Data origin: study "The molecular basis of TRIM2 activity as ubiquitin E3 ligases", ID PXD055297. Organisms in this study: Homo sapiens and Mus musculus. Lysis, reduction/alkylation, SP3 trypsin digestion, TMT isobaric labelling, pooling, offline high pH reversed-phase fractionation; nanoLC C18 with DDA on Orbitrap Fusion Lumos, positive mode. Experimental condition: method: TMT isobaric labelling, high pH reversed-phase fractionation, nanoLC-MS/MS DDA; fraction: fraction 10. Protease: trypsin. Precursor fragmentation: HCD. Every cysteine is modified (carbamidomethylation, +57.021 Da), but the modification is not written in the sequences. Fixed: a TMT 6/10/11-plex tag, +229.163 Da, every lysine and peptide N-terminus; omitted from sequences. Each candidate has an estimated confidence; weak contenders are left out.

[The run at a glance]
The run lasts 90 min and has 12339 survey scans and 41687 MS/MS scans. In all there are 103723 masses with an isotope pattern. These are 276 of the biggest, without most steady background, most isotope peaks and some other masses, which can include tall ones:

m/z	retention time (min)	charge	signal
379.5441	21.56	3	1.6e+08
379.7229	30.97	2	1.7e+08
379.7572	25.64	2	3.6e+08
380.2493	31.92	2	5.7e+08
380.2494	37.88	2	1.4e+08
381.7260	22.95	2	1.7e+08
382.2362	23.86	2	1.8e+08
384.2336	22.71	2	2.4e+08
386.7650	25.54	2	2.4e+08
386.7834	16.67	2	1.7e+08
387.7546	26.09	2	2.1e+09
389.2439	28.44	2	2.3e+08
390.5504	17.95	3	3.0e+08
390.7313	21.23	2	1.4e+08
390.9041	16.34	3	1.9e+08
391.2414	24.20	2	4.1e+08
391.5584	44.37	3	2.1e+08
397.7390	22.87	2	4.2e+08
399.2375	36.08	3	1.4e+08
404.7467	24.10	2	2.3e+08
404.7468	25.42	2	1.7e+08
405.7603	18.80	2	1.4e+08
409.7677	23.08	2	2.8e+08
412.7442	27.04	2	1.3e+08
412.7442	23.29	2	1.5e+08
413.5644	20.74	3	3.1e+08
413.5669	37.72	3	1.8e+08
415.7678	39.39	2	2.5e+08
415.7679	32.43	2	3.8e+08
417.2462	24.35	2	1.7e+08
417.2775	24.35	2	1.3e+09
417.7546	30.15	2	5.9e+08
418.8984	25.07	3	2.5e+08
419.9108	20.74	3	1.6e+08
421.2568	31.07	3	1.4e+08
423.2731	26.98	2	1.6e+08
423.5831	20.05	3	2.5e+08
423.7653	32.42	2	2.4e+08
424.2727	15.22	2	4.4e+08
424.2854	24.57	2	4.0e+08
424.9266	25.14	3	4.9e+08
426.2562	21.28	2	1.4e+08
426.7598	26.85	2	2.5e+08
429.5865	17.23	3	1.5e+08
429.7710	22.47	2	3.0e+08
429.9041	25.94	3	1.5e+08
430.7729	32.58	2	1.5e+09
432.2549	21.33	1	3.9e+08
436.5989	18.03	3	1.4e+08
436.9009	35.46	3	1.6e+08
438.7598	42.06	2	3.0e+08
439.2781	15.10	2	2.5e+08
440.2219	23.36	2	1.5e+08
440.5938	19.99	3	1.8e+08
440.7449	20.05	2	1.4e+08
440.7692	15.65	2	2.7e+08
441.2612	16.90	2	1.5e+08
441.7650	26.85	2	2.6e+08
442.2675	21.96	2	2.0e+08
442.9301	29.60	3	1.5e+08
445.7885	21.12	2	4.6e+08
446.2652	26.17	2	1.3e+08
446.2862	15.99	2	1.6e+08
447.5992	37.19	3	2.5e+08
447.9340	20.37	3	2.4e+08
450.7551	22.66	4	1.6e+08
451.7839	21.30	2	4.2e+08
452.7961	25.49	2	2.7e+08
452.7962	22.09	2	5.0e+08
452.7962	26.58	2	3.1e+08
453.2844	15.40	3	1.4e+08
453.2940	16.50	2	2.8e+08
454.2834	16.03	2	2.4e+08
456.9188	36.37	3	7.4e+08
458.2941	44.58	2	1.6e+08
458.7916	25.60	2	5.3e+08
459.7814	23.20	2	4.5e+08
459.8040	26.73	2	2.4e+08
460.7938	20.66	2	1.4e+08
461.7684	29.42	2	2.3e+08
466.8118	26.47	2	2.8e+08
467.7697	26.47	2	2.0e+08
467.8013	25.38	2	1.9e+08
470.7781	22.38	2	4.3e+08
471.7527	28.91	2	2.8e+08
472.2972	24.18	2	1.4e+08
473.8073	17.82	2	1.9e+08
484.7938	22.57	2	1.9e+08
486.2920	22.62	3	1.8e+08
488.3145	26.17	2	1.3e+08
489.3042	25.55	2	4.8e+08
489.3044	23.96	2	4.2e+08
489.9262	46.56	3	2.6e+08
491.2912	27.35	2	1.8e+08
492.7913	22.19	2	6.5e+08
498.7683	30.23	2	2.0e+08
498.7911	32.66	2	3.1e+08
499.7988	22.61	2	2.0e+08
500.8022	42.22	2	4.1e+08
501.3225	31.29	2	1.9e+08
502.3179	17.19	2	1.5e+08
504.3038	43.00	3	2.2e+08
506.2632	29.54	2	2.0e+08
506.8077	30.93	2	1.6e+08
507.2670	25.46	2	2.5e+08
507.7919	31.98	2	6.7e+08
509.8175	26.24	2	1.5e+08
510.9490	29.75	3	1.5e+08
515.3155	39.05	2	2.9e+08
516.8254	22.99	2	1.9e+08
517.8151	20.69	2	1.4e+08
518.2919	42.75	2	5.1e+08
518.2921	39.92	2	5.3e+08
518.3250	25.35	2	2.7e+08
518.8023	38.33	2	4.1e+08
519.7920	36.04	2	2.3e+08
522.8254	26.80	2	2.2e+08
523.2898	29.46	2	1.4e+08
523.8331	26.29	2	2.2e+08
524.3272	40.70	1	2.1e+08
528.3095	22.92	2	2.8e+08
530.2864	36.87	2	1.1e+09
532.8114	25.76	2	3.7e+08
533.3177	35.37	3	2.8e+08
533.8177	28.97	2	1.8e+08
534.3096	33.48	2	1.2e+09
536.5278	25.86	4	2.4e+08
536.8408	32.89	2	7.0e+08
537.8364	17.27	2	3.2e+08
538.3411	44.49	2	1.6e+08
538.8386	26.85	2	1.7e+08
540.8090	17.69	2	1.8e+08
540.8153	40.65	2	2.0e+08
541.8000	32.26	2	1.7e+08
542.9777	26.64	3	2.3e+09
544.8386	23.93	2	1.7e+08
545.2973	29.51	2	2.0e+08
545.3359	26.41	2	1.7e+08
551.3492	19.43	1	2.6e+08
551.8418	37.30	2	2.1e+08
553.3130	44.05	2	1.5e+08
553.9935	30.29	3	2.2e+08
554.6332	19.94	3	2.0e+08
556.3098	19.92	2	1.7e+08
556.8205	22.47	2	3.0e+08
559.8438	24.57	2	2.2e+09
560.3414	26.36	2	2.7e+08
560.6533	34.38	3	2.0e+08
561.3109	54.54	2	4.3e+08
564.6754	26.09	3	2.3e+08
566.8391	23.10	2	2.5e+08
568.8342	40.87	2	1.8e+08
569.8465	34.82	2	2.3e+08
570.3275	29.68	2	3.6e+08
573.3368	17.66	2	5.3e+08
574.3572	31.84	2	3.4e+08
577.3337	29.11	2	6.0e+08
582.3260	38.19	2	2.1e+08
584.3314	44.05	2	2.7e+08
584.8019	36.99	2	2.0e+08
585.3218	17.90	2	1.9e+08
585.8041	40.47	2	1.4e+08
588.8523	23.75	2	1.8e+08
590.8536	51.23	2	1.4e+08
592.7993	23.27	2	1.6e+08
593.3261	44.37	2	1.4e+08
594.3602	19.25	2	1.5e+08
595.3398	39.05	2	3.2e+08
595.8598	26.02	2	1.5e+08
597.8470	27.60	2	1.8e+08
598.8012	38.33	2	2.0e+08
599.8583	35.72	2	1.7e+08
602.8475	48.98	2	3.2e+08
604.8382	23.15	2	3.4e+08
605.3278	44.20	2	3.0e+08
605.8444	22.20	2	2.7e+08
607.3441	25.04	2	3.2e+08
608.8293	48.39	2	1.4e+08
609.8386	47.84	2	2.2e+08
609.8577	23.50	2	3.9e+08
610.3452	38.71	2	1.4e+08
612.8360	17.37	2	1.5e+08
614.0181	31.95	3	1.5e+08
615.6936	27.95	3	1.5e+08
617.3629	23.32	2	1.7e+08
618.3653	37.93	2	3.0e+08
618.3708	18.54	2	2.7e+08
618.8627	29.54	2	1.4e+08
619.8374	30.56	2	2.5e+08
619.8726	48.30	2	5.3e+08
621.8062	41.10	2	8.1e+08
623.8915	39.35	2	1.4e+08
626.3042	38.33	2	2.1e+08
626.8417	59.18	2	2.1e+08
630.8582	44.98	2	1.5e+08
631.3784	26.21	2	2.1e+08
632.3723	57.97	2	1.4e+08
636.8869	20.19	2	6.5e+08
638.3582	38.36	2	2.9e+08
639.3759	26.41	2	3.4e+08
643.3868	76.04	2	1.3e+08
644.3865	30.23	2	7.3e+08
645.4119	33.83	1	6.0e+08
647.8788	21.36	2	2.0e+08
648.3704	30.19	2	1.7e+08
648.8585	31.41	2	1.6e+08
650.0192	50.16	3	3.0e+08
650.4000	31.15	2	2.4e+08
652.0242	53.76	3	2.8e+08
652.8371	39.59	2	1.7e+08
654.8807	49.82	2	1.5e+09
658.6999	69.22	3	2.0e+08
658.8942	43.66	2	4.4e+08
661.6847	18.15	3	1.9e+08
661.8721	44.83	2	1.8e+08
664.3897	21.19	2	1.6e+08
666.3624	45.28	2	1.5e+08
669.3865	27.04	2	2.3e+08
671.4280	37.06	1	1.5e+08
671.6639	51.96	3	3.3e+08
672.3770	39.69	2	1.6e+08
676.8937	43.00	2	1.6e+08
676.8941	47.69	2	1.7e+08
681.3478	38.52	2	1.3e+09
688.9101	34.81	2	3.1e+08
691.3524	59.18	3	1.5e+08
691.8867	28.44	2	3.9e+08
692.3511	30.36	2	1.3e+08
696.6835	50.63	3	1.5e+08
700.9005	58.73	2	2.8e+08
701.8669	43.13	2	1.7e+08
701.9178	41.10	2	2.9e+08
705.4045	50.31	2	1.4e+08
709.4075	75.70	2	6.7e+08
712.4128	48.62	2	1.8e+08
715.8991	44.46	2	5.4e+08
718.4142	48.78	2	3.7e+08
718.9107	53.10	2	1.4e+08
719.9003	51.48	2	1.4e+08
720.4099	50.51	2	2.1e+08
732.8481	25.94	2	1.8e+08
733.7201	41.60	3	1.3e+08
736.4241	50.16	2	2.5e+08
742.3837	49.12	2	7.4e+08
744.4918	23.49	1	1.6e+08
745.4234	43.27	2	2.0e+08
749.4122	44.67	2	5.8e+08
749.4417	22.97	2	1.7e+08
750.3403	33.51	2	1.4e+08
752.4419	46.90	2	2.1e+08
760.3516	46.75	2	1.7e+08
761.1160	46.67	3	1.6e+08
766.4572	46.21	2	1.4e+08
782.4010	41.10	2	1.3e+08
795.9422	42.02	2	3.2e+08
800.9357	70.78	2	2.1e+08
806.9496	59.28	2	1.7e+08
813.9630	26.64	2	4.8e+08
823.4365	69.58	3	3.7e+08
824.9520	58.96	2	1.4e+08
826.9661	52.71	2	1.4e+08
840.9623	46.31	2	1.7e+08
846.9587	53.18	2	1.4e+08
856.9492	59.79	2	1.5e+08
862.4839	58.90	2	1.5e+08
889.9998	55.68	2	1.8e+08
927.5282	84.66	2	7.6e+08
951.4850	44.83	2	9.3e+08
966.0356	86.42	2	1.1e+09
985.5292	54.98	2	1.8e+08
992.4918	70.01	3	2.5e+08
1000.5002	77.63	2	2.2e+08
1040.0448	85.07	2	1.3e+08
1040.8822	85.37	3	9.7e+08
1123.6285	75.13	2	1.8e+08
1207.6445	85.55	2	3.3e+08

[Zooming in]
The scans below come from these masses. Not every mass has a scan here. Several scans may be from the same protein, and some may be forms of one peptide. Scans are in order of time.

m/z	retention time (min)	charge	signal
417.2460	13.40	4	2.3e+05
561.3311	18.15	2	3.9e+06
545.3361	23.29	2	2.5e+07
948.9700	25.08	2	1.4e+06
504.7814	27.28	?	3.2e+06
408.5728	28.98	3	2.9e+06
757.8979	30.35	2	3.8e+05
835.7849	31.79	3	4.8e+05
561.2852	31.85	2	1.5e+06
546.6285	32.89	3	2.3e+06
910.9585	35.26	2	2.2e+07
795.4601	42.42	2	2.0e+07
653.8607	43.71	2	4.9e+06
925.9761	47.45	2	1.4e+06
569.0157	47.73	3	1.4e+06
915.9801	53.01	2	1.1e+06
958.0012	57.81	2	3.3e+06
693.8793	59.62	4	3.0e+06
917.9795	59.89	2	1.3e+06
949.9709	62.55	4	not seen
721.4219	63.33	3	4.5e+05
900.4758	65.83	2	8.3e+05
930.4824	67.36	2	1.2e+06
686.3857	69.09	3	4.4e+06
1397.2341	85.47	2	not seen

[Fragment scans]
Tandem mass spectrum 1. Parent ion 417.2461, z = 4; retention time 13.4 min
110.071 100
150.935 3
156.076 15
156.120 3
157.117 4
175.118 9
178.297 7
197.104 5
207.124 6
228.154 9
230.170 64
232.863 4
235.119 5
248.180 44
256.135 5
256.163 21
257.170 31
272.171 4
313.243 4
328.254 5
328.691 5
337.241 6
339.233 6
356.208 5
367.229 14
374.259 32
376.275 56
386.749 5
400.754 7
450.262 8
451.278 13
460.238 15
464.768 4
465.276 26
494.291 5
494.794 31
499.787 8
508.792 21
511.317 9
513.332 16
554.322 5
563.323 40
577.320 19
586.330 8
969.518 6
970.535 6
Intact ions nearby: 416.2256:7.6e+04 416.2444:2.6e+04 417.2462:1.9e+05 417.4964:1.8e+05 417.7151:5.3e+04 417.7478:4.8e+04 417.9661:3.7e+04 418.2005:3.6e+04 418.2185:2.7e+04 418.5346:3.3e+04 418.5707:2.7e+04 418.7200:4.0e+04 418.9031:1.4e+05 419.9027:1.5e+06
Suggested sequence: no confident match

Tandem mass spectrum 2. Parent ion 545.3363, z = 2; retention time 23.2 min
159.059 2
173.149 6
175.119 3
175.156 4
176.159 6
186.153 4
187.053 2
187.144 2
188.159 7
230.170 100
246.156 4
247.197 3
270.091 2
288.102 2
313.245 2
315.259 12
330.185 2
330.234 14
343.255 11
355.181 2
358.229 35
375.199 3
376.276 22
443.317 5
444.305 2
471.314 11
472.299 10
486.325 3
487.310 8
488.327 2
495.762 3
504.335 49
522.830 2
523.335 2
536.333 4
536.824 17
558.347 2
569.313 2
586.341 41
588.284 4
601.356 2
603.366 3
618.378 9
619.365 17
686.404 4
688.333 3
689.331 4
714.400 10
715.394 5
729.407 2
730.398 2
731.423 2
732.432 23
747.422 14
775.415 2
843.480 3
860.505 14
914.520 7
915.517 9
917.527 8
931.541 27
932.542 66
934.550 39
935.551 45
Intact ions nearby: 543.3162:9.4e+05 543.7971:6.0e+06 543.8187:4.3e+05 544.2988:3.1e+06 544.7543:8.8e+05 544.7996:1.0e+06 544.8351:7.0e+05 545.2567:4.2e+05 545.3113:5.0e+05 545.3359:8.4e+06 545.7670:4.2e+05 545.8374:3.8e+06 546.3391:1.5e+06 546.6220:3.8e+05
Suggested sequence: GALDGAK [0.70]
From: Steroid receptor-associated and regulated protein (Srarp, Q3ULG3), if the peptide is right
Assigned peaks: 376.276 [y1], 504.335 [y3], 619.365 [y4], 358.229 [b2], 471.314 [b3], 586.341 [b4], 714.400 [b6], 486.325 [y3-18], 487.310 [y3-17], 601.356 [y4-18], 330.234 [a2], 443.317 [a3], 558.347 [a4], 686.404 [a6], 536.333 [parent-18^2], 536.824 [parent-17^2], 230.170 [intact tag]

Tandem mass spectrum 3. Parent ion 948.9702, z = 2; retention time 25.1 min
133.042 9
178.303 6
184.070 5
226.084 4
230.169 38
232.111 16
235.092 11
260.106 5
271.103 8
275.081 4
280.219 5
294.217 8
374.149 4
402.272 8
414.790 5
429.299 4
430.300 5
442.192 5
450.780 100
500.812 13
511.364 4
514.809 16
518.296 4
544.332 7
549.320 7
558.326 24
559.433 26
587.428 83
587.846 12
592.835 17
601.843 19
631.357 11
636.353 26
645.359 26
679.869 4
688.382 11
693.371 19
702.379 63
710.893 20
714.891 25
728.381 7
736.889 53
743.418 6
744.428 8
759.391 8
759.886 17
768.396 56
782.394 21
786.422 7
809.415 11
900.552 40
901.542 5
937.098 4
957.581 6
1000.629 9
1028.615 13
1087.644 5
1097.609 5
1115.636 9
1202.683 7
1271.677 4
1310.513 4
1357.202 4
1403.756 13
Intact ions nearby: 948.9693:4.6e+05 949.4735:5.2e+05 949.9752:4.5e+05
Suggested sequence: KPTDGASSSNCVTD [0.99]
From: Nuclear autoantigenic sperm protein (Nasp, Q99MD9)
Assigned peaks: 235.092 [y2], 1310.513 [y13], 587.428 [b1], 900.552 [b4], 957.581 [b5], 1028.615 [b6], 1115.636 [b7], 558.326 [b7^2], 1202.683 [b8], 601.843 [b8^2], 645.359 [b9^2], 1403.756 [b10], 702.379 [b10^2], 782.394 [b11^2], 549.320 [b7-18^2], 592.835 [b8-18^2], 636.353 [b9-18^2], 693.371 [b10-18^2], 559.433 [a1], 1087.644 [a7], 232.111 [internal-CV-28], 260.106 [internal-CV], 275.081 [internal-NC], 374.149 [internal-NCV], 442.192 [internal-PTDGA], 133.042 [imm. C(cam)], 230.169 [intact tag]

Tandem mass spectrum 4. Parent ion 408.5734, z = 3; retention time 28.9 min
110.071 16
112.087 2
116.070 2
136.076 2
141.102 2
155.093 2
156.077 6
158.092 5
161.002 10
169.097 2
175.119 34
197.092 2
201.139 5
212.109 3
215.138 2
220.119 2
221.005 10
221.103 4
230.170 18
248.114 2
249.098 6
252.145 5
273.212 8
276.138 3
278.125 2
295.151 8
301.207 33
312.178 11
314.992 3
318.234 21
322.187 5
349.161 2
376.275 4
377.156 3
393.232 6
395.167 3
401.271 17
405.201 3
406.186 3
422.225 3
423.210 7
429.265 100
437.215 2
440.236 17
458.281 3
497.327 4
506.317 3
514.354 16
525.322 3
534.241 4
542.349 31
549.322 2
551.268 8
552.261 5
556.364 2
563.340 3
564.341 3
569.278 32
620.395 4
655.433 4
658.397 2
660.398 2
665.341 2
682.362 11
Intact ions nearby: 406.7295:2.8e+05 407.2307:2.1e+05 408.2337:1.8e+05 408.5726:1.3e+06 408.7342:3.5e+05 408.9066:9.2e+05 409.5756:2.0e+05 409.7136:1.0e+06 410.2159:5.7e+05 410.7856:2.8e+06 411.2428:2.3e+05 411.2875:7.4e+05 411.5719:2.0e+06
Suggested sequence: AQLLEQHR [0.99]
From: Multifunctional protein CAD (Cad, B2RQC6)
Assigned peaks: 175.119 [y1], 312.178 [y2], 440.236 [y3], 569.278 [y4], 682.362 [y5], 301.207 [b1], 429.265 [b2], 542.349 [b3], 655.433 [b4], 158.092 [y1-17], 295.151 [y2-17], 422.225 [y3-18], 423.210 [y3-17], 212.109 [y3-17^2], 551.268 [y4-18], 276.138 [y4-18^2], 665.341 [y5-17], 525.322 [b3-17], 273.212 [a1], 401.271 [a2], 514.354 [a3], 377.156 [internal-EQH-18], 395.167 [internal-EQH], 110.071 [imm. H], 112.087 [imm. R-17], 230.170 [intact tag]

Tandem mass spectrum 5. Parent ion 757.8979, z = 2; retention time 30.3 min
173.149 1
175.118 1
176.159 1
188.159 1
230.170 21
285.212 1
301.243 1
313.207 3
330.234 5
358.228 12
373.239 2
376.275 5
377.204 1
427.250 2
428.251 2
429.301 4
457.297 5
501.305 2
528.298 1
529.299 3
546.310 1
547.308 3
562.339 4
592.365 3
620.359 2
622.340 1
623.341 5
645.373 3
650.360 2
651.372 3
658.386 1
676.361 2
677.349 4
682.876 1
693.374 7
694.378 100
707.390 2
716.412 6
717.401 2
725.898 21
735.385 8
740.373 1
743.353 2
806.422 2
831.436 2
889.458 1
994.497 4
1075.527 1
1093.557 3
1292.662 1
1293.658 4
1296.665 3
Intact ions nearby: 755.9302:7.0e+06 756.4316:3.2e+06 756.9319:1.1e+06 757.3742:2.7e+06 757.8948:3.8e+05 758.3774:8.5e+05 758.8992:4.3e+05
Suggested sequence: QVYDAM[Oxidation]GEK [0.99]
From: Nuclear autoantigenic sperm protein (Nasp, Q99MD9)
Assigned peaks: 376.275 [y1], 562.339 [y3], 358.228 [b1], 457.297 [b2], 620.359 [b3], 735.385 [b4], 806.422 [b5], 645.373 [y4-64], 716.412 [y5-64], 831.436 [y6-64], 994.497 [y7-64], 889.458 [b6-64], 1075.527 [b8-64], 330.234 [a1], 429.301 [a2], 592.365 [a3], 707.390 [a4], 725.898 [parent-64^2], 230.170 [intact tag]

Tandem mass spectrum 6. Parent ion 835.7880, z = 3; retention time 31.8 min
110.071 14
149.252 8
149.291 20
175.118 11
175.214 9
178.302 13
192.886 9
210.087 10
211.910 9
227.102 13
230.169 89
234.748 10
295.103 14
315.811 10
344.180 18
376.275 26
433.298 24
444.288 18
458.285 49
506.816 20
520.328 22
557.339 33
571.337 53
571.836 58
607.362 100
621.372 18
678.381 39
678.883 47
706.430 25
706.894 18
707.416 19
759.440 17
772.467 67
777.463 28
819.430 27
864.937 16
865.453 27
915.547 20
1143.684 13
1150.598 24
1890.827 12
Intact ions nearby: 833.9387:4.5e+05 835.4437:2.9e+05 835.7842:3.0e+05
Suggested sequence: AKQEPEVN[Deamidated]GGSGDAVSSGK [0.90]
From: Nuclear autoantigenic sperm protein (Nasp, Q99MD9)
Assigned peaks: 376.275 [y1], 433.298 [y2], 520.328 [y3], 607.362 [y4], 706.430 [y5], 777.463 [y6], 1150.598 [y11], 458.285 [b4^2], 506.816 [b5^2], 571.337 [b6^2], 678.381 [b8^2], 706.894 [b9^2], 864.937 [b13^2], 227.102 [internal-EP], 230.169 [intact tag], 571.836 [b6^2 iso1], 678.883 [b8^2 iso1]

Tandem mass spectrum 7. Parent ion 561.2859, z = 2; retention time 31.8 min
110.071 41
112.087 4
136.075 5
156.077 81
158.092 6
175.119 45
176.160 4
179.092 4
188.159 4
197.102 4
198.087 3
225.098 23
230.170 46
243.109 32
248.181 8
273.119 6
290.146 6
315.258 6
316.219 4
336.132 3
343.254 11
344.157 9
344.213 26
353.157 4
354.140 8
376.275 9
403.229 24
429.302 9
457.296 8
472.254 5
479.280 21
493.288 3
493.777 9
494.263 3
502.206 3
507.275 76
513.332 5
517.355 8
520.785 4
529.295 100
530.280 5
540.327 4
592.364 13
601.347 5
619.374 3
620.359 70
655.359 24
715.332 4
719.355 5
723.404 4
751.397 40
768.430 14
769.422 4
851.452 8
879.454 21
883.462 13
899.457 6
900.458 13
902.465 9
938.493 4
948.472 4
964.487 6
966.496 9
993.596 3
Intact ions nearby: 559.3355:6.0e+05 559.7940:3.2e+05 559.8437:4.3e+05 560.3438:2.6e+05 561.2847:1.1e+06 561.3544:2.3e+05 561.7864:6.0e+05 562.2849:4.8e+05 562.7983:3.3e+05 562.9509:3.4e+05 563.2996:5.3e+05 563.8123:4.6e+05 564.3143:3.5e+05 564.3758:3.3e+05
Suggested sequence: NYIMQSH [0.99]
From: ATP-dependent RNA helicase SUPV3L1, mitochondrial (Supv3l1, Q80YD1)
Assigned peaks: 156.077 [y1], 243.109 [y2], 502.206 [y4], 344.213 [b1], 507.275 [b2], 620.359 [b3], 751.397 [b4], 879.454 [b5], 966.496 [b6], 225.098 [y2-18], 353.157 [y3-18], 354.140 [y3-17], 948.472 [b6-18], 316.219 [a1], 479.280 [a2], 592.364 [a3], 723.404 [a4], 938.493 [a6], 110.071 [imm. H], 136.075 [imm. Y], 230.170 [intact tag]

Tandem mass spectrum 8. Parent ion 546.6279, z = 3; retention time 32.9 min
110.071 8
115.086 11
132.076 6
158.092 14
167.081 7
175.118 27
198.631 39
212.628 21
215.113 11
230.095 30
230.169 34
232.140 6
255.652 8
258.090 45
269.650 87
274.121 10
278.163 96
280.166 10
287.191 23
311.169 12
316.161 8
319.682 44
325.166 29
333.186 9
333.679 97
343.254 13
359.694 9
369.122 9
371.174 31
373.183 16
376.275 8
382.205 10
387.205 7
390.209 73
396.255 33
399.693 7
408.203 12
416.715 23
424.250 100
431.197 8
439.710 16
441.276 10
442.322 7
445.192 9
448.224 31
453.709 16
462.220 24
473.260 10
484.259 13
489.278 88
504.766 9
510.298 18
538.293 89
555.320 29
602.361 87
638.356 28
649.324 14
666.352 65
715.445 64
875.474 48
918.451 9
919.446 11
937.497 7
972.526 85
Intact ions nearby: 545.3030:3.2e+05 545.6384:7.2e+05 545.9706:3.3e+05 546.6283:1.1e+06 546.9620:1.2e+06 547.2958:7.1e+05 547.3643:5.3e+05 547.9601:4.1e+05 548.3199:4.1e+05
Suggested sequence: GHNQPCLLVGTGR [0.99]
From: Multifunctional protein CAD (Cad, B2RQC6)
Assigned peaks: 175.118 [y1], 232.140 [y2], 333.186 [y3], 390.209 [y4], 489.278 [y5], 602.361 [y6], 715.445 [y7], 875.474 [y8], 972.526 [y9], 287.191 [b1], 424.250 [b2], 212.628 [b2^2], 538.293 [b3], 269.650 [b3^2], 666.352 [b4], 333.679 [b4^2], 382.205 [b5^2], 462.220 [b6^2], 158.092 [y1-17], 215.113 [y2-17], 316.161 [y3-17], 373.183 [y4-17], 649.324 [b4-17], 325.166 [b4-17^2], 453.709 [b6-17^2], 396.255 [a2], 510.298 [a3], 638.356 [a4], 230.095 [internal-PC-28], 258.090 [internal-PC], 274.121 [internal-CL], 371.174 [internal-PCL], 387.205 [internal-CLL], 484.259 [internal-PCLL], 110.071 [imm. H], 230.169 [intact tag]

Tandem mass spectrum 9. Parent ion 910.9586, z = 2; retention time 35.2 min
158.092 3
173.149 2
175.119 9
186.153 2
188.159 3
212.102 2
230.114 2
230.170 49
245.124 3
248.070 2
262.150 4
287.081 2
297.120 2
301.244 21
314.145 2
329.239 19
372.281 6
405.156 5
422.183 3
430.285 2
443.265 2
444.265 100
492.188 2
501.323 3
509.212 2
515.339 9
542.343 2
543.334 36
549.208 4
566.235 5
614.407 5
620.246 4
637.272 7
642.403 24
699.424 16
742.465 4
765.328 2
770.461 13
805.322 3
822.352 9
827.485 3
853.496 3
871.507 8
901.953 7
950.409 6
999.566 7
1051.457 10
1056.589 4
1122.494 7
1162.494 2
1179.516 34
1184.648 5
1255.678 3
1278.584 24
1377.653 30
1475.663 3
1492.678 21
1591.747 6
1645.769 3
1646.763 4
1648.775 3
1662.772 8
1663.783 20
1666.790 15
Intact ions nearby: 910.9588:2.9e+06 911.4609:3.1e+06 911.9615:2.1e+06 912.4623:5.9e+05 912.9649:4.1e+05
Suggested sequence: VDVVGATQGQAGSCSR [0.99]
From: Eukaryotic translation initiation factor 4B (Eif4b, Q8BGD9)
Assigned peaks: 175.119 [y1], 262.150 [y2], 422.183 [y3], 509.212 [y4], 566.235 [y5], 637.272 [y6], 765.328 [y7], 822.352 [y8], 950.409 [y9], 1051.457 [y10], 1122.494 [y11], 1179.516 [y12], 1278.584 [y13], 1377.653 [y14], 1492.678 [y15], 329.239 [b1], 444.265 [b2], 543.334 [b3], 642.403 [b4], 699.424 [b5], 770.461 [b6], 871.507 [b7], 999.566 [b8], 1056.589 [b9], 1184.648 [b10], 1255.678 [b11], 158.092 [y1-17], 245.124 [y2-17], 405.156 [y3-17], 492.188 [y4-17], 549.208 [y5-17], 620.246 [y6-17], 805.322 [y8-17], 1162.494 [y12-17], 1475.663 [y15-17], 853.496 [b7-18], 301.244 [a1], 515.339 [a3], 614.407 [a4], 742.465 [a6], 901.953 [parent-18^2], 212.102 [internal-TQ-18], 230.114 [internal-TQ], 248.070 [internal-SC], 314.145 [internal-QGQ], 230.170 [intact tag]

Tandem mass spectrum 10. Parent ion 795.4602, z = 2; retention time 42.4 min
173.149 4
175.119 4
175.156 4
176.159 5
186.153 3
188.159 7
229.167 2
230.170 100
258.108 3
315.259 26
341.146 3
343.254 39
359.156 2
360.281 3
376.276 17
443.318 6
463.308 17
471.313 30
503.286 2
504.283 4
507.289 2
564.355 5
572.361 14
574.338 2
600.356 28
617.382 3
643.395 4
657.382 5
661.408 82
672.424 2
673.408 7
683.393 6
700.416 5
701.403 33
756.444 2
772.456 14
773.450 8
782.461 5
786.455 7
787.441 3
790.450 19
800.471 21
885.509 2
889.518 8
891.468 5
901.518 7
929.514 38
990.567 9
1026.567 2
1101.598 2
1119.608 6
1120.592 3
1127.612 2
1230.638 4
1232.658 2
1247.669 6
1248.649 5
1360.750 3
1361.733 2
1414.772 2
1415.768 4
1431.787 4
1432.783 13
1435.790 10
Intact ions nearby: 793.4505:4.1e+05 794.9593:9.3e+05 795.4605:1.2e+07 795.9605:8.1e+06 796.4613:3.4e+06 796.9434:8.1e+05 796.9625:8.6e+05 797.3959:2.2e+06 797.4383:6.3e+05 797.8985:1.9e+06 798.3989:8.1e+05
Suggested sequence: LQETVEPTSK [0.99]
From: Nuclear autoantigenic sperm protein (Nasp, Q99MD9)
Assigned peaks: 376.276 [y1], 463.308 [y2], 564.355 [y3], 661.408 [y4], 790.450 [y5], 889.518 [y6], 990.567 [y7], 1119.608 [y8], 1247.669 [y9], 343.254 [b1], 471.313 [b2], 600.356 [b3], 701.403 [b4], 800.471 [b5], 929.514 [b6], 1026.567 [b7], 1127.612 [b8], 643.395 [y4-18], 1101.598 [y8-18], 1230.638 [y9-17], 683.393 [b4-18], 782.461 [b5-18], 315.259 [a1], 443.318 [a2], 572.361 [a3], 673.408 [a4], 901.518 [a6], 786.455 [parent-18^2], 258.108 [internal-QE], 341.146 [internal-QET-18], 359.156 [internal-QET], 230.170 [intact tag]

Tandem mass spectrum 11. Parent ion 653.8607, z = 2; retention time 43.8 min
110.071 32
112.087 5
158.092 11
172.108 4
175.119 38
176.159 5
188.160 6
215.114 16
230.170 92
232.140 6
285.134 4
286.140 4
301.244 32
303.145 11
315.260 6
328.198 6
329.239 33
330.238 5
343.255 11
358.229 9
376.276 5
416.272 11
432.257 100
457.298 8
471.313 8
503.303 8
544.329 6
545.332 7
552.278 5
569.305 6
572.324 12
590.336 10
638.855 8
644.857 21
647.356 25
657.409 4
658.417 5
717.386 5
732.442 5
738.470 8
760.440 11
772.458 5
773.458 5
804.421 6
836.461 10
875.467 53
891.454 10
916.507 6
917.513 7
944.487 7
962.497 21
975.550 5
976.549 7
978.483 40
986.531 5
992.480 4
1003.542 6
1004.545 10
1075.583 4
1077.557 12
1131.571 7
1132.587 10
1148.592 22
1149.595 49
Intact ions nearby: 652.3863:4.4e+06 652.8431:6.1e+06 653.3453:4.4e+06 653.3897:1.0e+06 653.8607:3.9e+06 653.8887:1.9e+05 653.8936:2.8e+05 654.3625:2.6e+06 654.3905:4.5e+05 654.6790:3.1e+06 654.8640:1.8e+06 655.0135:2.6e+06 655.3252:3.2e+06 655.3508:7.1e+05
Suggested sequence: VSSSGLDSLGR [0.99]
From: Liprin-alpha-3 (Ppfia3, P60469)
Assigned peaks: 175.119 [y1], 232.140 [y2], 432.257 [y4], 717.386 [y7], 804.421 [y8], 891.454 [y9], 978.483 [y10], 329.239 [b1], 416.272 [b2], 503.303 [b3], 590.336 [b4], 647.356 [b5], 760.440 [b6], 875.467 [b7], 962.497 [b8], 1075.583 [b9], 158.092 [y1-17], 215.114 [y2-17], 328.198 [y3-17], 572.324 [b4-18], 944.487 [b8-18], 301.244 [a1], 732.442 [a6], 644.857 [parent-18^2], 286.140 [internal-GLD], 112.087 [imm. R-17], 230.170 [intact tag]

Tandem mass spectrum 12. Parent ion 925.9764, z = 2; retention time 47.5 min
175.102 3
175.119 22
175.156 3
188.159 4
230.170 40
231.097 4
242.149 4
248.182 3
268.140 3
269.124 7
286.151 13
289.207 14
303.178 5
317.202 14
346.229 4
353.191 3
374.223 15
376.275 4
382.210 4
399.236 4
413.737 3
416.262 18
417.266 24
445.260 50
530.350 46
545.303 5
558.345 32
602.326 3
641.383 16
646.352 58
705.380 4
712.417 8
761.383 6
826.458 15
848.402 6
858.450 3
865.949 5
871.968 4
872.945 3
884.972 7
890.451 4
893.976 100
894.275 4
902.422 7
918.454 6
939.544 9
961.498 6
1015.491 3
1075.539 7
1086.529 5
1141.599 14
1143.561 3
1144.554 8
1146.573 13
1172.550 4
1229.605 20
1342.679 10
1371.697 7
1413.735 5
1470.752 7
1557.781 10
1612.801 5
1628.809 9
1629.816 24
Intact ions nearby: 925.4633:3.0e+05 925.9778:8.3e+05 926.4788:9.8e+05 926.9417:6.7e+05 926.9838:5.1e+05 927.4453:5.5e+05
Suggested sequence: SGAIM[Oxidation]ANLSDTEIQR [0.99]
From: Liprin-alpha-3 (Ppfia3, P60469)
Assigned peaks: 175.119 [y1], 303.178 [y2], 416.262 [y3], 545.303 [y4], 646.352 [y5], 761.383 [y6], 848.402 [y7], 961.498 [y8], 1075.539 [y9], 1146.573 [y10], 317.202 [b1], 374.223 [b2], 445.260 [b3], 558.345 [b4], 705.380 [b5], 890.451 [b7], 286.151 [y2-17], 399.236 [y3-17], 1229.605 [y11-64], 1413.735 [y13-64], 1470.752 [y14-64], 641.383 [b5-64], 712.417 [b6-64], 826.458 [b7-64], 939.544 [b8-64], 1141.599 [b10-64], 1371.697 [b12-64], 289.207 [a1], 346.229 [a2], 417.266 [a3], 530.350 [a4], 893.976 [parent-64^2], 231.097 [internal-TE], 242.149 [internal-IQ], 230.170 [intact tag]

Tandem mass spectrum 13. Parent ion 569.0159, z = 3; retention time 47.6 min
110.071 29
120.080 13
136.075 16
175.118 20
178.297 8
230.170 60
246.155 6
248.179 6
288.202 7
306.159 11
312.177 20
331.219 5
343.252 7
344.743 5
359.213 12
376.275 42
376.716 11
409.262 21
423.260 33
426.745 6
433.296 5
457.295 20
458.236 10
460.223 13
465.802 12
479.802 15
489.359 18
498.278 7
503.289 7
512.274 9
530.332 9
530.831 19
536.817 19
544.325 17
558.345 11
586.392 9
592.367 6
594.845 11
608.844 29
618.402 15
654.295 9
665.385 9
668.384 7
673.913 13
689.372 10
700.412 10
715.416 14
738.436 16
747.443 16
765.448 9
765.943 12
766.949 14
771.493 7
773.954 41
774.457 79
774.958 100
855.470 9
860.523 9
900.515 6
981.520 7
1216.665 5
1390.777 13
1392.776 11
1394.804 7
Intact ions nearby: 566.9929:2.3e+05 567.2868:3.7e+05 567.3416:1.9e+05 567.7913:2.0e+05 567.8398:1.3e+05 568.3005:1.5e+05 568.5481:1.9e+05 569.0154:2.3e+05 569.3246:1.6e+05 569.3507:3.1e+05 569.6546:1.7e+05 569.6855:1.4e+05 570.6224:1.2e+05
Suggested sequence: EKEIEELK [0.95]
From: Nuclear autoantigenic sperm protein (Nasp, Q99MD9) (or a close relative)
Assigned peaks: 376.275 [y1], 489.359 [y2], 618.402 [y3], 747.443 [y4], 860.523 [y5], 673.913 [y7^2], 359.213 [b1], 423.260 [b3^2], 479.802 [b4^2], 544.325 [b5^2], 608.844 [b6^2], 665.385 [b7^2], 331.219 [a1], 230.170 [intact tag]

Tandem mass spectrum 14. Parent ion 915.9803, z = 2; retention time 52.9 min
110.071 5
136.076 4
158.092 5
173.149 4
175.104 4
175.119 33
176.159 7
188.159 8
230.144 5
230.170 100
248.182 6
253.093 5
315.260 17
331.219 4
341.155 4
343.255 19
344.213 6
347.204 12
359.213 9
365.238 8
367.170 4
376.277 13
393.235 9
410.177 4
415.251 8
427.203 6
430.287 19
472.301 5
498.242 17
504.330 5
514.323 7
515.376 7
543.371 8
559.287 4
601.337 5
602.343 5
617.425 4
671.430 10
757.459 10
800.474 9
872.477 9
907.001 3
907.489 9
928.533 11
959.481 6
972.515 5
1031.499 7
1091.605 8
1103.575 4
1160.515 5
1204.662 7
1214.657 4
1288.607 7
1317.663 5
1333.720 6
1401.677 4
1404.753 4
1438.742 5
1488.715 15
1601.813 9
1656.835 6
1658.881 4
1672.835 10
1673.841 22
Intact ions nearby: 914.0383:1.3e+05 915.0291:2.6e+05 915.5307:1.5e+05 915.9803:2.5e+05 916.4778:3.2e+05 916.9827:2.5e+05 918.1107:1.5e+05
Suggested sequence: LSLQEQYLEAHDR [0.99]
From: Nuclear autoantigenic sperm protein (Nasp, Q99MD9)
Assigned peaks: 175.119 [y1], 427.203 [y3], 498.242 [y4], 1031.499 [y8], 1288.607 [y10], 1401.677 [y11], 1488.715 [y12], 343.255 [b1], 430.287 [b2], 543.371 [b3], 671.430 [b4], 800.474 [b5], 928.533 [b6], 1091.605 [b7], 1204.662 [b8], 1333.720 [b9], 1404.753 [b10], 1656.835 [b12], 158.092 [y1-17], 410.177 [y3-17], 315.260 [a1], 515.376 [a3], 253.093 [internal-HD], 110.071 [imm. H], 136.076 [imm. Y], 230.170 [intact tag]

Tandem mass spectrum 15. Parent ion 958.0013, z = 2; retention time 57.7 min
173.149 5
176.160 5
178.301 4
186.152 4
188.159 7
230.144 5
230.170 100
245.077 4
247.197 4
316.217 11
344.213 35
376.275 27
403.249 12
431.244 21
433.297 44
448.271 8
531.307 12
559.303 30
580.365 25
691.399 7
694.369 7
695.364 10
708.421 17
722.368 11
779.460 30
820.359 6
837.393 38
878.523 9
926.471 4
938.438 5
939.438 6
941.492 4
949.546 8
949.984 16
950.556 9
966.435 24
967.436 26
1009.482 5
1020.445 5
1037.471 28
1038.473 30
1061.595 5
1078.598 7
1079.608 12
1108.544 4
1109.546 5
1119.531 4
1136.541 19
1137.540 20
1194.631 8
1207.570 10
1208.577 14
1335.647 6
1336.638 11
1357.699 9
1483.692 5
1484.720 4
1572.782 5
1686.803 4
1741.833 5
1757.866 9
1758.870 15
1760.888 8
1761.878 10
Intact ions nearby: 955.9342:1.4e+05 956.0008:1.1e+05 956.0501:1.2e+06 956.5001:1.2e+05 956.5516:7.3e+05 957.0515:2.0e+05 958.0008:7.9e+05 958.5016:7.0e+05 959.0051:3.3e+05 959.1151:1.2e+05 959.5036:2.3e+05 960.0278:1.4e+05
Suggested sequence: NSQYDEAVAQFGK [0.99]
From: Nuclear autoantigenic sperm protein (Nasp, Q99MD9)
Assigned peaks: 376.275 [y1], 433.297 [y2], 580.365 [y3], 708.421 [y4], 779.460 [y5], 878.523 [y6], 1078.598 [y8], 344.213 [b1], 431.244 [b2], 559.303 [b3], 722.368 [b4], 837.393 [b5], 966.435 [b6], 1037.471 [b7], 1136.541 [b8], 1207.570 [b9], 1335.647 [b10], 691.399 [y4-17], 820.359 [b5-17], 1020.445 [b7-17], 316.217 [a1], 403.249 [a2], 531.307 [a3], 694.369 [a4], 938.438 [a6], 1009.482 [a7], 1108.544 [a8], 245.077 [internal-DE], 230.170 [intact tag], 967.436 [b6 iso1], 1038.473 [b7 iso1], 1137.540 [b8 iso1], 1208.577 [b9 iso1]

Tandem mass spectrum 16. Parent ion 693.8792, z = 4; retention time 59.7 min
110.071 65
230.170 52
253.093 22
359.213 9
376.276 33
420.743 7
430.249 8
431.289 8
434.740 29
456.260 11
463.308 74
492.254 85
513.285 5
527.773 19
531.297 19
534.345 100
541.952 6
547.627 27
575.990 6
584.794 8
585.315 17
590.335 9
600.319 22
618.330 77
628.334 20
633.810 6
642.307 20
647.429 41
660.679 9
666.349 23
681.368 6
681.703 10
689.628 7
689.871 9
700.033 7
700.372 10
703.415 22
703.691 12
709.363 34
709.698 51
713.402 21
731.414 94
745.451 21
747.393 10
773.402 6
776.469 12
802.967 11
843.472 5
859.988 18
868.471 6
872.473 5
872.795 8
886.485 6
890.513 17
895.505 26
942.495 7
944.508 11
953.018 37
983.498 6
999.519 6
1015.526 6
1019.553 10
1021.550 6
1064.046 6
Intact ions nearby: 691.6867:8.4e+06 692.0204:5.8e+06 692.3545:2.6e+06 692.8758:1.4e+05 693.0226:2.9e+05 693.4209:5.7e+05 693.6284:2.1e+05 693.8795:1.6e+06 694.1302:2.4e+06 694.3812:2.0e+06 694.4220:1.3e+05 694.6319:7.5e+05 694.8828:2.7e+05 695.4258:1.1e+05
Suggested sequence: EATSLHDANDKLENELASK [0.99]
From: Liprin-alpha-3 (Ppfia3, P60469)
Assigned peaks: 376.276 [y1], 463.308 [y2], 534.345 [y3], 647.429 [y4], 776.469 [y5], 890.513 [y6], 1019.553 [y7], 745.451 [y9^2], 802.967 [y10^2], 859.988 [y11^2], 895.505 [y12^2], 953.018 [y13^2], 1021.550 [y14^2], 681.368 [y14^3], 359.213 [b1], 430.249 [b2], 531.297 [b3], 618.330 [b4], 731.414 [b5], 868.471 [b6], 434.740 [b6^2], 983.498 [b7], 492.254 [b7^2], 527.773 [b8^2], 584.794 [b9^2], 642.307 [b10^2], 547.627 [b11^3], 585.315 [b12^3], 628.334 [b13^3], 666.349 [b14^3], 709.363 [b15^3], 944.508 [y13-17^2], 513.285 [b3-18], 600.319 [b4-18], 713.402 [b5-18], 590.335 [a4], 703.415 [a5], 689.628 [parent-17^4], 253.093 [internal-HD], 110.071 [imm. H], 230.170 [intact tag], 681.703 [y14^3 iso1], 709.698 [b15^3 iso1]

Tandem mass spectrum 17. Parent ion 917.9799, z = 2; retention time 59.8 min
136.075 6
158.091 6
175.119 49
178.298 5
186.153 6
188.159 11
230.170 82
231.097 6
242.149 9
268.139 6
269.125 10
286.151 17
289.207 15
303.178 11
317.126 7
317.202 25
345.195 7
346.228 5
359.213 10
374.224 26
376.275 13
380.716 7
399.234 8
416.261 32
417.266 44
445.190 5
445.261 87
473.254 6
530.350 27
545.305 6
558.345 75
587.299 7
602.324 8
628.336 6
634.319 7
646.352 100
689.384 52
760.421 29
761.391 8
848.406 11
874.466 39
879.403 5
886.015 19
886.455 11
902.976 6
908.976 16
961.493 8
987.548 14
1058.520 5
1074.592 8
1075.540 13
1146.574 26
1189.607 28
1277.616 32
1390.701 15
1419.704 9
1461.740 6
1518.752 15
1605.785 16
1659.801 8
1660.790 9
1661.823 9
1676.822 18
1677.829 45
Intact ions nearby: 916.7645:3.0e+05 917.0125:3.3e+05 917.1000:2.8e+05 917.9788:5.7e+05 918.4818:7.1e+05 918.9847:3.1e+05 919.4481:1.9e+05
Compared with scan 12, this peptide measures about 15.99 Da lighter. The peaks in common include that scan's y2, y3, y4, y5, y7, y8, y9 and y10. Moved by the same mass: that scan's b5 to 689.384, b7 to 874.466.
Suggested sequence: SGAIMANLSDTEIQR [0.99]
From: Liprin-alpha-3 (Ppfia3, P60469)
Assigned peaks: 175.119 [y1], 303.178 [y2], 416.261 [y3], 545.305 [y4], 646.352 [y5], 848.406 [y7], 961.493 [y8], 1075.540 [y9], 1146.574 [y10], 1277.616 [y11], 1390.701 [y12], 1461.740 [y13], 1518.752 [y14], 317.202 [b1], 374.224 [b2], 445.261 [b3], 558.345 [b4], 689.384 [b5], 760.421 [b6], 874.466 [b7], 987.548 [b8], 1074.592 [b9], 1189.607 [b10], 1419.704 [b12], 158.091 [y1-17], 286.151 [y2-17], 399.234 [y3-17], 628.336 [y5-18], 1058.520 [y9-17], 289.207 [a1], 346.228 [a2], 417.266 [a3], 530.350 [a4], 908.976 [parent-18^2], 231.097 [internal-TE], 242.149 [internal-IQ], 317.126 [internal-MAN], 230.170 [intact tag]

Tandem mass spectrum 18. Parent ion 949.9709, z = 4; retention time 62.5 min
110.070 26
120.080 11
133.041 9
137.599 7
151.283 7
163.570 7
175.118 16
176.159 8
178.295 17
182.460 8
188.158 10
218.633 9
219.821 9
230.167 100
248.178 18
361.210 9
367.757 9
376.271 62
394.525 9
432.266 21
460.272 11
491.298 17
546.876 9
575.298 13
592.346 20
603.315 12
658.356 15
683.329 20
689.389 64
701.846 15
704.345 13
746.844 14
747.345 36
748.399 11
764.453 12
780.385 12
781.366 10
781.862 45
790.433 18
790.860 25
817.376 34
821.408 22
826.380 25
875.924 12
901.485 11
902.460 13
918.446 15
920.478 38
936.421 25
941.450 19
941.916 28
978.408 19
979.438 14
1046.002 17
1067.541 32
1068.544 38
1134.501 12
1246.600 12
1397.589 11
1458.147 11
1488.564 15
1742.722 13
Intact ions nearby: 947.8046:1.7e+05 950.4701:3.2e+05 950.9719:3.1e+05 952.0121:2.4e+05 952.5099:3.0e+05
Suggested sequence: MVDENCVGFDHTVKPVSDM[Oxidation]ELETPTDK [0.90]
From: Multifunctional protein CAD (Cad, B2RQC6)
Assigned peaks: 376.271 [y1], 491.298 [y2], 592.346 [y3], 689.389 [y4], 790.433 [y5], 361.210 [b1], 460.272 [b2], 575.298 [b3], 704.345 [b4], 978.408 [b6], 1134.501 [b8], 1046.002 [b14^2], 901.485 [y6-18], 902.460 [y6-17], 746.844 [y11-18^2], 747.345 [y11-17^2], 110.070 [imm. H], 120.080 [imm. F], 133.041 [imm. C(cam)], 230.167 [intact tag]

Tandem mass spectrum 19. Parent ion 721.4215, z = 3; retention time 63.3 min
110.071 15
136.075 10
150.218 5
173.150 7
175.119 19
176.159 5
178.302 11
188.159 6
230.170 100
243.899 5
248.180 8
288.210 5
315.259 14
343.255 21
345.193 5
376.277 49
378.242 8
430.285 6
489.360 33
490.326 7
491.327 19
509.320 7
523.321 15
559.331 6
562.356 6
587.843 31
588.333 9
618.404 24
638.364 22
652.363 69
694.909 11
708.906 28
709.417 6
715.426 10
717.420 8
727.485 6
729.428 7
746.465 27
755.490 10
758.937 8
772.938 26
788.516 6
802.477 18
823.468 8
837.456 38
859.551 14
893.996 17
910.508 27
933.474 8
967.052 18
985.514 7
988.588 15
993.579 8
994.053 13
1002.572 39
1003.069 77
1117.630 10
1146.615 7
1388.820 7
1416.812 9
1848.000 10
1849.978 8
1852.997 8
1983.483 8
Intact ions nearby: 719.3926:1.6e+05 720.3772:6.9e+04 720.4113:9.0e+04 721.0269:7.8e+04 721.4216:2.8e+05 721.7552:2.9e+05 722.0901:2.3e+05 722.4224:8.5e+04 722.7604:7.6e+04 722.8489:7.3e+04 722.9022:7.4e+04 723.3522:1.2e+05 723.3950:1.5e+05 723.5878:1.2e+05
Suggested sequence: LSEKEEEIQELK [0.99]
From: cGMP-dependent protein kinase 1 (Prkg1, P0C605)
Assigned peaks: 376.277 [y1], 489.360 [y2], 618.404 [y3], 746.465 [y4], 859.551 [y5], 988.588 [y6], 1117.630 [y7], 802.477 [y9^2], 910.508 [y11^2], 343.255 [b1], 430.285 [b2], 559.331 [b3], 523.321 [b5^2], 587.843 [b6^2], 652.363 [b7^2], 1416.812 [b8], 708.906 [b8^2], 772.938 [b9^2], 837.456 [b10^2], 893.996 [b11^2], 729.428 [y4-17], 315.259 [a1], 715.426 [parent-18^3], 230.170 [intact tag]

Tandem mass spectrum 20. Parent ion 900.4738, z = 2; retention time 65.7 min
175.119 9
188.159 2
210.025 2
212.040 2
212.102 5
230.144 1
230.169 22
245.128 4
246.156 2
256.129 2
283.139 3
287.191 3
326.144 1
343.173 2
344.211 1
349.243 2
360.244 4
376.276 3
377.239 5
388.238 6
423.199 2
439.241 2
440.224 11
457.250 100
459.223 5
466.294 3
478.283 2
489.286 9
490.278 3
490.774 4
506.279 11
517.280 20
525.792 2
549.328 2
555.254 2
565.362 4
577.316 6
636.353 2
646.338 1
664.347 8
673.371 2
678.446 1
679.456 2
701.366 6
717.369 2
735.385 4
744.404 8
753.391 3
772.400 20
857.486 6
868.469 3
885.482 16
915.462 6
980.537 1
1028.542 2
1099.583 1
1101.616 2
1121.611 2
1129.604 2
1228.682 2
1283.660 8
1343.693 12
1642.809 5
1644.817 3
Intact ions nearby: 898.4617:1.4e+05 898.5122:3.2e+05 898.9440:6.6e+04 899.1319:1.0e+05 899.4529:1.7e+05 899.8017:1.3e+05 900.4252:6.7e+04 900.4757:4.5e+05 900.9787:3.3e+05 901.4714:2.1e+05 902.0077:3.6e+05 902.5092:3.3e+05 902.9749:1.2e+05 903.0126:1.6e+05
Suggested sequence: GTEPSALPFVDPNAR [0.99]
From: Multifunctional protein CAD (Cad, B2RQC6)
Assigned peaks: 175.119 [y1], 246.156 [y2], 457.250 [y4], 915.462 [y8], 1028.542 [y9], 1099.583 [y10], 1283.660 [y12], 287.191 [b1], 388.238 [b2], 517.280 [b3], 701.366 [b5], 772.400 [b6], 885.482 [b7], 1129.604 [b9], 1228.682 [b10], 1343.693 [b11], 343.173 [y3-17], 439.241 [y4-18], 440.224 [y4-17], 555.254 [y5-17], 360.244 [a2], 489.286 [a3], 673.371 [a5], 744.404 [a6], 857.486 [a7], 1101.616 [a9], 212.102 [internal-PN], 245.128 [internal-PF], 256.129 [internal-PSA], 283.139 [internal-PNA], 459.223 [internal-PFVD], 230.169 [intact tag]

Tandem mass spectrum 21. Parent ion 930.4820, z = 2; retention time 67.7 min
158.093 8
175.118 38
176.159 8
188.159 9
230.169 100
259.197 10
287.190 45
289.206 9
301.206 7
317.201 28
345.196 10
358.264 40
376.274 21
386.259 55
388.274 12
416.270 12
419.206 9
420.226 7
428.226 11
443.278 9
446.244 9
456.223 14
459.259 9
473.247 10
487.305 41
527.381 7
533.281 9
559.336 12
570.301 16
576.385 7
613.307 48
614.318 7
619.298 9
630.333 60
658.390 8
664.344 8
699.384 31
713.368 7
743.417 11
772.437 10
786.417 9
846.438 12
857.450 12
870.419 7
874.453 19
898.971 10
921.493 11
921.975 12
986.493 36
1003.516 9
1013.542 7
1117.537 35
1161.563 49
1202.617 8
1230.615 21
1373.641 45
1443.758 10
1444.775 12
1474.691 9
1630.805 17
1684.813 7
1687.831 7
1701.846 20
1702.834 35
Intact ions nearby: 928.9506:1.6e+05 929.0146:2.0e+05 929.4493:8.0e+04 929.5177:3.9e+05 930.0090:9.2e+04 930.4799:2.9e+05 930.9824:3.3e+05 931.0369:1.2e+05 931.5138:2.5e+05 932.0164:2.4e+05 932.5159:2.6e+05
Suggested sequence: GVTPDSAEMLPPNFR [0.99]
From: Liprin-alpha-3 (Ppfia3, P60469)
Assigned peaks: 175.118 [y1], 533.281 [y4], 630.333 [y5], 743.417 [y6], 874.453 [y7], 1161.563 [y10], 1373.641 [y12], 1474.691 [y13], 287.190 [b1], 386.259 [b2], 487.305 [b3], 699.384 [b5], 786.417 [b6], 857.450 [b7], 986.493 [b8], 1117.537 [b9], 1230.615 [b10], 158.093 [y1-17], 419.206 [y3-17], 613.307 [y5-17], 259.197 [a1], 358.264 [a2], 1202.617 [a10], 456.223 [internal-PPNF], 230.169 [intact tag]

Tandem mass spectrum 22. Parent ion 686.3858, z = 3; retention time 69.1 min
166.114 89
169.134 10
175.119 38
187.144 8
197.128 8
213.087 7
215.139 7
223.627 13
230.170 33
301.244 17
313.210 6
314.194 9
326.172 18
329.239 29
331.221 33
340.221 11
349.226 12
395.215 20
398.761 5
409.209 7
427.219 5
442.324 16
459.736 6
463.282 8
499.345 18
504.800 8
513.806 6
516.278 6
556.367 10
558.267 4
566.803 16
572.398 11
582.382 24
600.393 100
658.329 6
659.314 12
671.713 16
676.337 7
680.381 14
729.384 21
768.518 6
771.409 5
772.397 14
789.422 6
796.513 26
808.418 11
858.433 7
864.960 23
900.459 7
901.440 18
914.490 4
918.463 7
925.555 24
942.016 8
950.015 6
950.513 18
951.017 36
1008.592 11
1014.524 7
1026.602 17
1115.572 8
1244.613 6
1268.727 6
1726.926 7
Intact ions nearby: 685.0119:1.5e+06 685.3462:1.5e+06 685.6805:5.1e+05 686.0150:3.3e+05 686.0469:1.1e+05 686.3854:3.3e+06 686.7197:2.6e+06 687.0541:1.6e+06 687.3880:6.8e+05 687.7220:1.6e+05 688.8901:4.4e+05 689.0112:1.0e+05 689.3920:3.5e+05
Suggested sequence: VLGTPVETIELTEDRR [0.99]
From: Multifunctional protein CAD (Cad, B2RQC6)
Assigned peaks: 175.119 [y1], 331.221 [y2], 166.114 [y2^2], 223.627 [y3^2], 676.337 [y5], 789.422 [y6], 395.215 [y6^2], 918.463 [y7], 459.736 [y7^2], 516.278 [y8^2], 566.803 [y9^2], 729.384 [y12^2], 808.418 [y14^2], 864.960 [y15^2], 329.239 [b1], 442.324 [b2], 499.345 [b3], 600.393 [b4], 796.513 [b6], 925.555 [b7], 1026.602 [b8], 1268.727 [b10], 1726.926 [b14], 942.016 [b15^2], 313.210 [y2-18], 314.194 [y2-17], 558.267 [y4-17], 658.329 [y5-18], 659.314 [y5-17], 771.409 [y6-18], 772.397 [y6-17], 900.459 [y7-18], 901.440 [y7-17], 1014.524 [y8-17], 1115.572 [y9-17], 1244.613 [y10-17], 582.382 [b4-18], 1008.592 [b8-18], 301.244 [a1], 572.398 [a4], 768.518 [a6], 680.381 [parent-18^3], 169.134 [internal-PV-28], 187.144 [internal-TI-28], 197.128 [internal-PV], 215.139 [internal-TI], 326.172 [internal-PVE], 427.219 [internal-TPVE], 230.170 [intact tag]

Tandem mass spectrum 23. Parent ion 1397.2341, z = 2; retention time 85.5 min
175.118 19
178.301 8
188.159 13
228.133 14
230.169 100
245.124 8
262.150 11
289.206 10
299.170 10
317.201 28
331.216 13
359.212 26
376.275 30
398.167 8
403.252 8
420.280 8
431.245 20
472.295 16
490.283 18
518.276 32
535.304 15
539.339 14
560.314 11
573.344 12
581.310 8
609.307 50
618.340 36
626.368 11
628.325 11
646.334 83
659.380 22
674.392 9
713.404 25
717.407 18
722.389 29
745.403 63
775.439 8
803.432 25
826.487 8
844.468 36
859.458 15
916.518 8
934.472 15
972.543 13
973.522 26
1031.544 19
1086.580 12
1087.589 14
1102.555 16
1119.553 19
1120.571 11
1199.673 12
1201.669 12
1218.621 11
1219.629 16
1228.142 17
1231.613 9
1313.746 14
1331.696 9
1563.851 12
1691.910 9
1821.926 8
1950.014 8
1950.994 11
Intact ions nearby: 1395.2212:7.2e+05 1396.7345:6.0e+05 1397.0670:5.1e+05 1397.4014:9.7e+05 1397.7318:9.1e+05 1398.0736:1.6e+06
Suggested sequence: SNSQVVEEQSYLLNIAEVQAVSR selected as M+1 [0.65]; SNSQVVEEQSYLLN[Deamidated]IAEVQAVSR [0.20]; SNSQVVEEQ[Deamidated]SYLLNIAEVQAVSR [0.10]
A deamidated peptide is hard to tell from a heavier isotope of the unmodified one.
From: E3 ubiquitin-protein ligase TRIM32 (Trim32, Q8CH72)
Assigned peaks (best match): 175.118 [y1], 262.150 [y2], 560.314 [y5], 659.380 [y6], 859.458 [y8], 972.543 [y9], 1086.580 [y10], 1199.673 [y11], 317.201 [b1], 431.245 [b2], 518.276 [b3], 646.334 [b4], 745.403 [b5], 844.468 [b6], 1102.555 [b8], 245.124 [y2-17], 628.325 [b4-18], 289.206 [a1], 403.252 [a2], 490.283 [a3], 618.340 [a4], 717.407 [a5], 299.170 [internal-NIA], 230.169 [intact tag], 1087.589 [y10 iso1]

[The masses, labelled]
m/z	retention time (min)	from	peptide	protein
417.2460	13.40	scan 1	no label	-
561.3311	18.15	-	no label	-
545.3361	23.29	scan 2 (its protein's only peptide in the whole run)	GALDGAK (uncertain)	Srarp, if the peptide is right (rests on one peptide)
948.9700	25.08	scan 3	KPTDGASSSNCVTD	Nasp
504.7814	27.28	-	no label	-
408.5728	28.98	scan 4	AQLLEQHR	Cad
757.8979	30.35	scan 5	QVYDAM[Oxidation]GEK	Nasp
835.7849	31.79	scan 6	AKQEPEVN[Deamidated]GGSGDAVSSGK	Nasp
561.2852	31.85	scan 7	NYIMQSH	Supv3l1
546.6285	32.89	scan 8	GHNQPCLLVGTGR	Cad
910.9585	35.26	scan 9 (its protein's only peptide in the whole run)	VDVVGATQGQAGSCSR	Eif4b (rests on one peptide)
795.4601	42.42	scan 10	LQETVEPTSK	Nasp
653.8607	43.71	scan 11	VSSSGLDSLGR	Ppfia3
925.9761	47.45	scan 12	SGAIM[Oxidation]ANLSDTEIQR	Ppfia3
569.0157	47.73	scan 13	EKEIEELK	Nasp (or a close relative)
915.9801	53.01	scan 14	LSLQEQYLEAHDR	Nasp
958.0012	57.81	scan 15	NSQYDEAVAQFGK	Nasp
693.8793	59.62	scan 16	EATSLHDANDKLENELASK	Ppfia3
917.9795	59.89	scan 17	SGAIMANLSDTEIQR	Ppfia3
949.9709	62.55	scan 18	MVDENCVGFDHTVKPVSDM[Oxidation]ELETPTDK	Cad
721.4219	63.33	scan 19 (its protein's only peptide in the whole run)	LSEKEEEIQELK	Prkg1 (rests on one peptide)
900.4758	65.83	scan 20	GTEPSALPFVDPNAR	Cad
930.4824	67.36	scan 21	GVTPDSAEMLPPNFR	Ppfia3
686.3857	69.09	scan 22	VLGTPVETIELTEDRR	Cad
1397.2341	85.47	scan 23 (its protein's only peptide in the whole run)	SNSQVVEEQSYLLNIAEVQAVSR selected as M+1 (uncertain)	Trim32 (rests on one peptide)

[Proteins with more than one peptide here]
- Scans 3, 5, 6, 10, 13, 14 and 15: 7 peptides of Nuclear autoantigenic sperm protein (Nasp, Q99MD9). These scans cover residues 146-154, 194-203, 555-567, 583-595, 622-629, 684-697 and 721-739 of its 773 residues. 1 of the peptides could also come from a close relative.
- Scans 4, 8, 18, 20 and 22: 5 peptides of Multifunctional protein CAD (Cad, B2RQC6). These scans cover residues 142-156, 275-287, 501-516, 782-808 and 847-854 of its 2225 residues.
- Scans 11, 12, 16, 17 and 21: 4 peptides of Liprin-alpha-3 (Ppfia3, P60469). These scans cover residues 318-336, 638-648, 867-881 and 1141-1155 of its 1194 residues.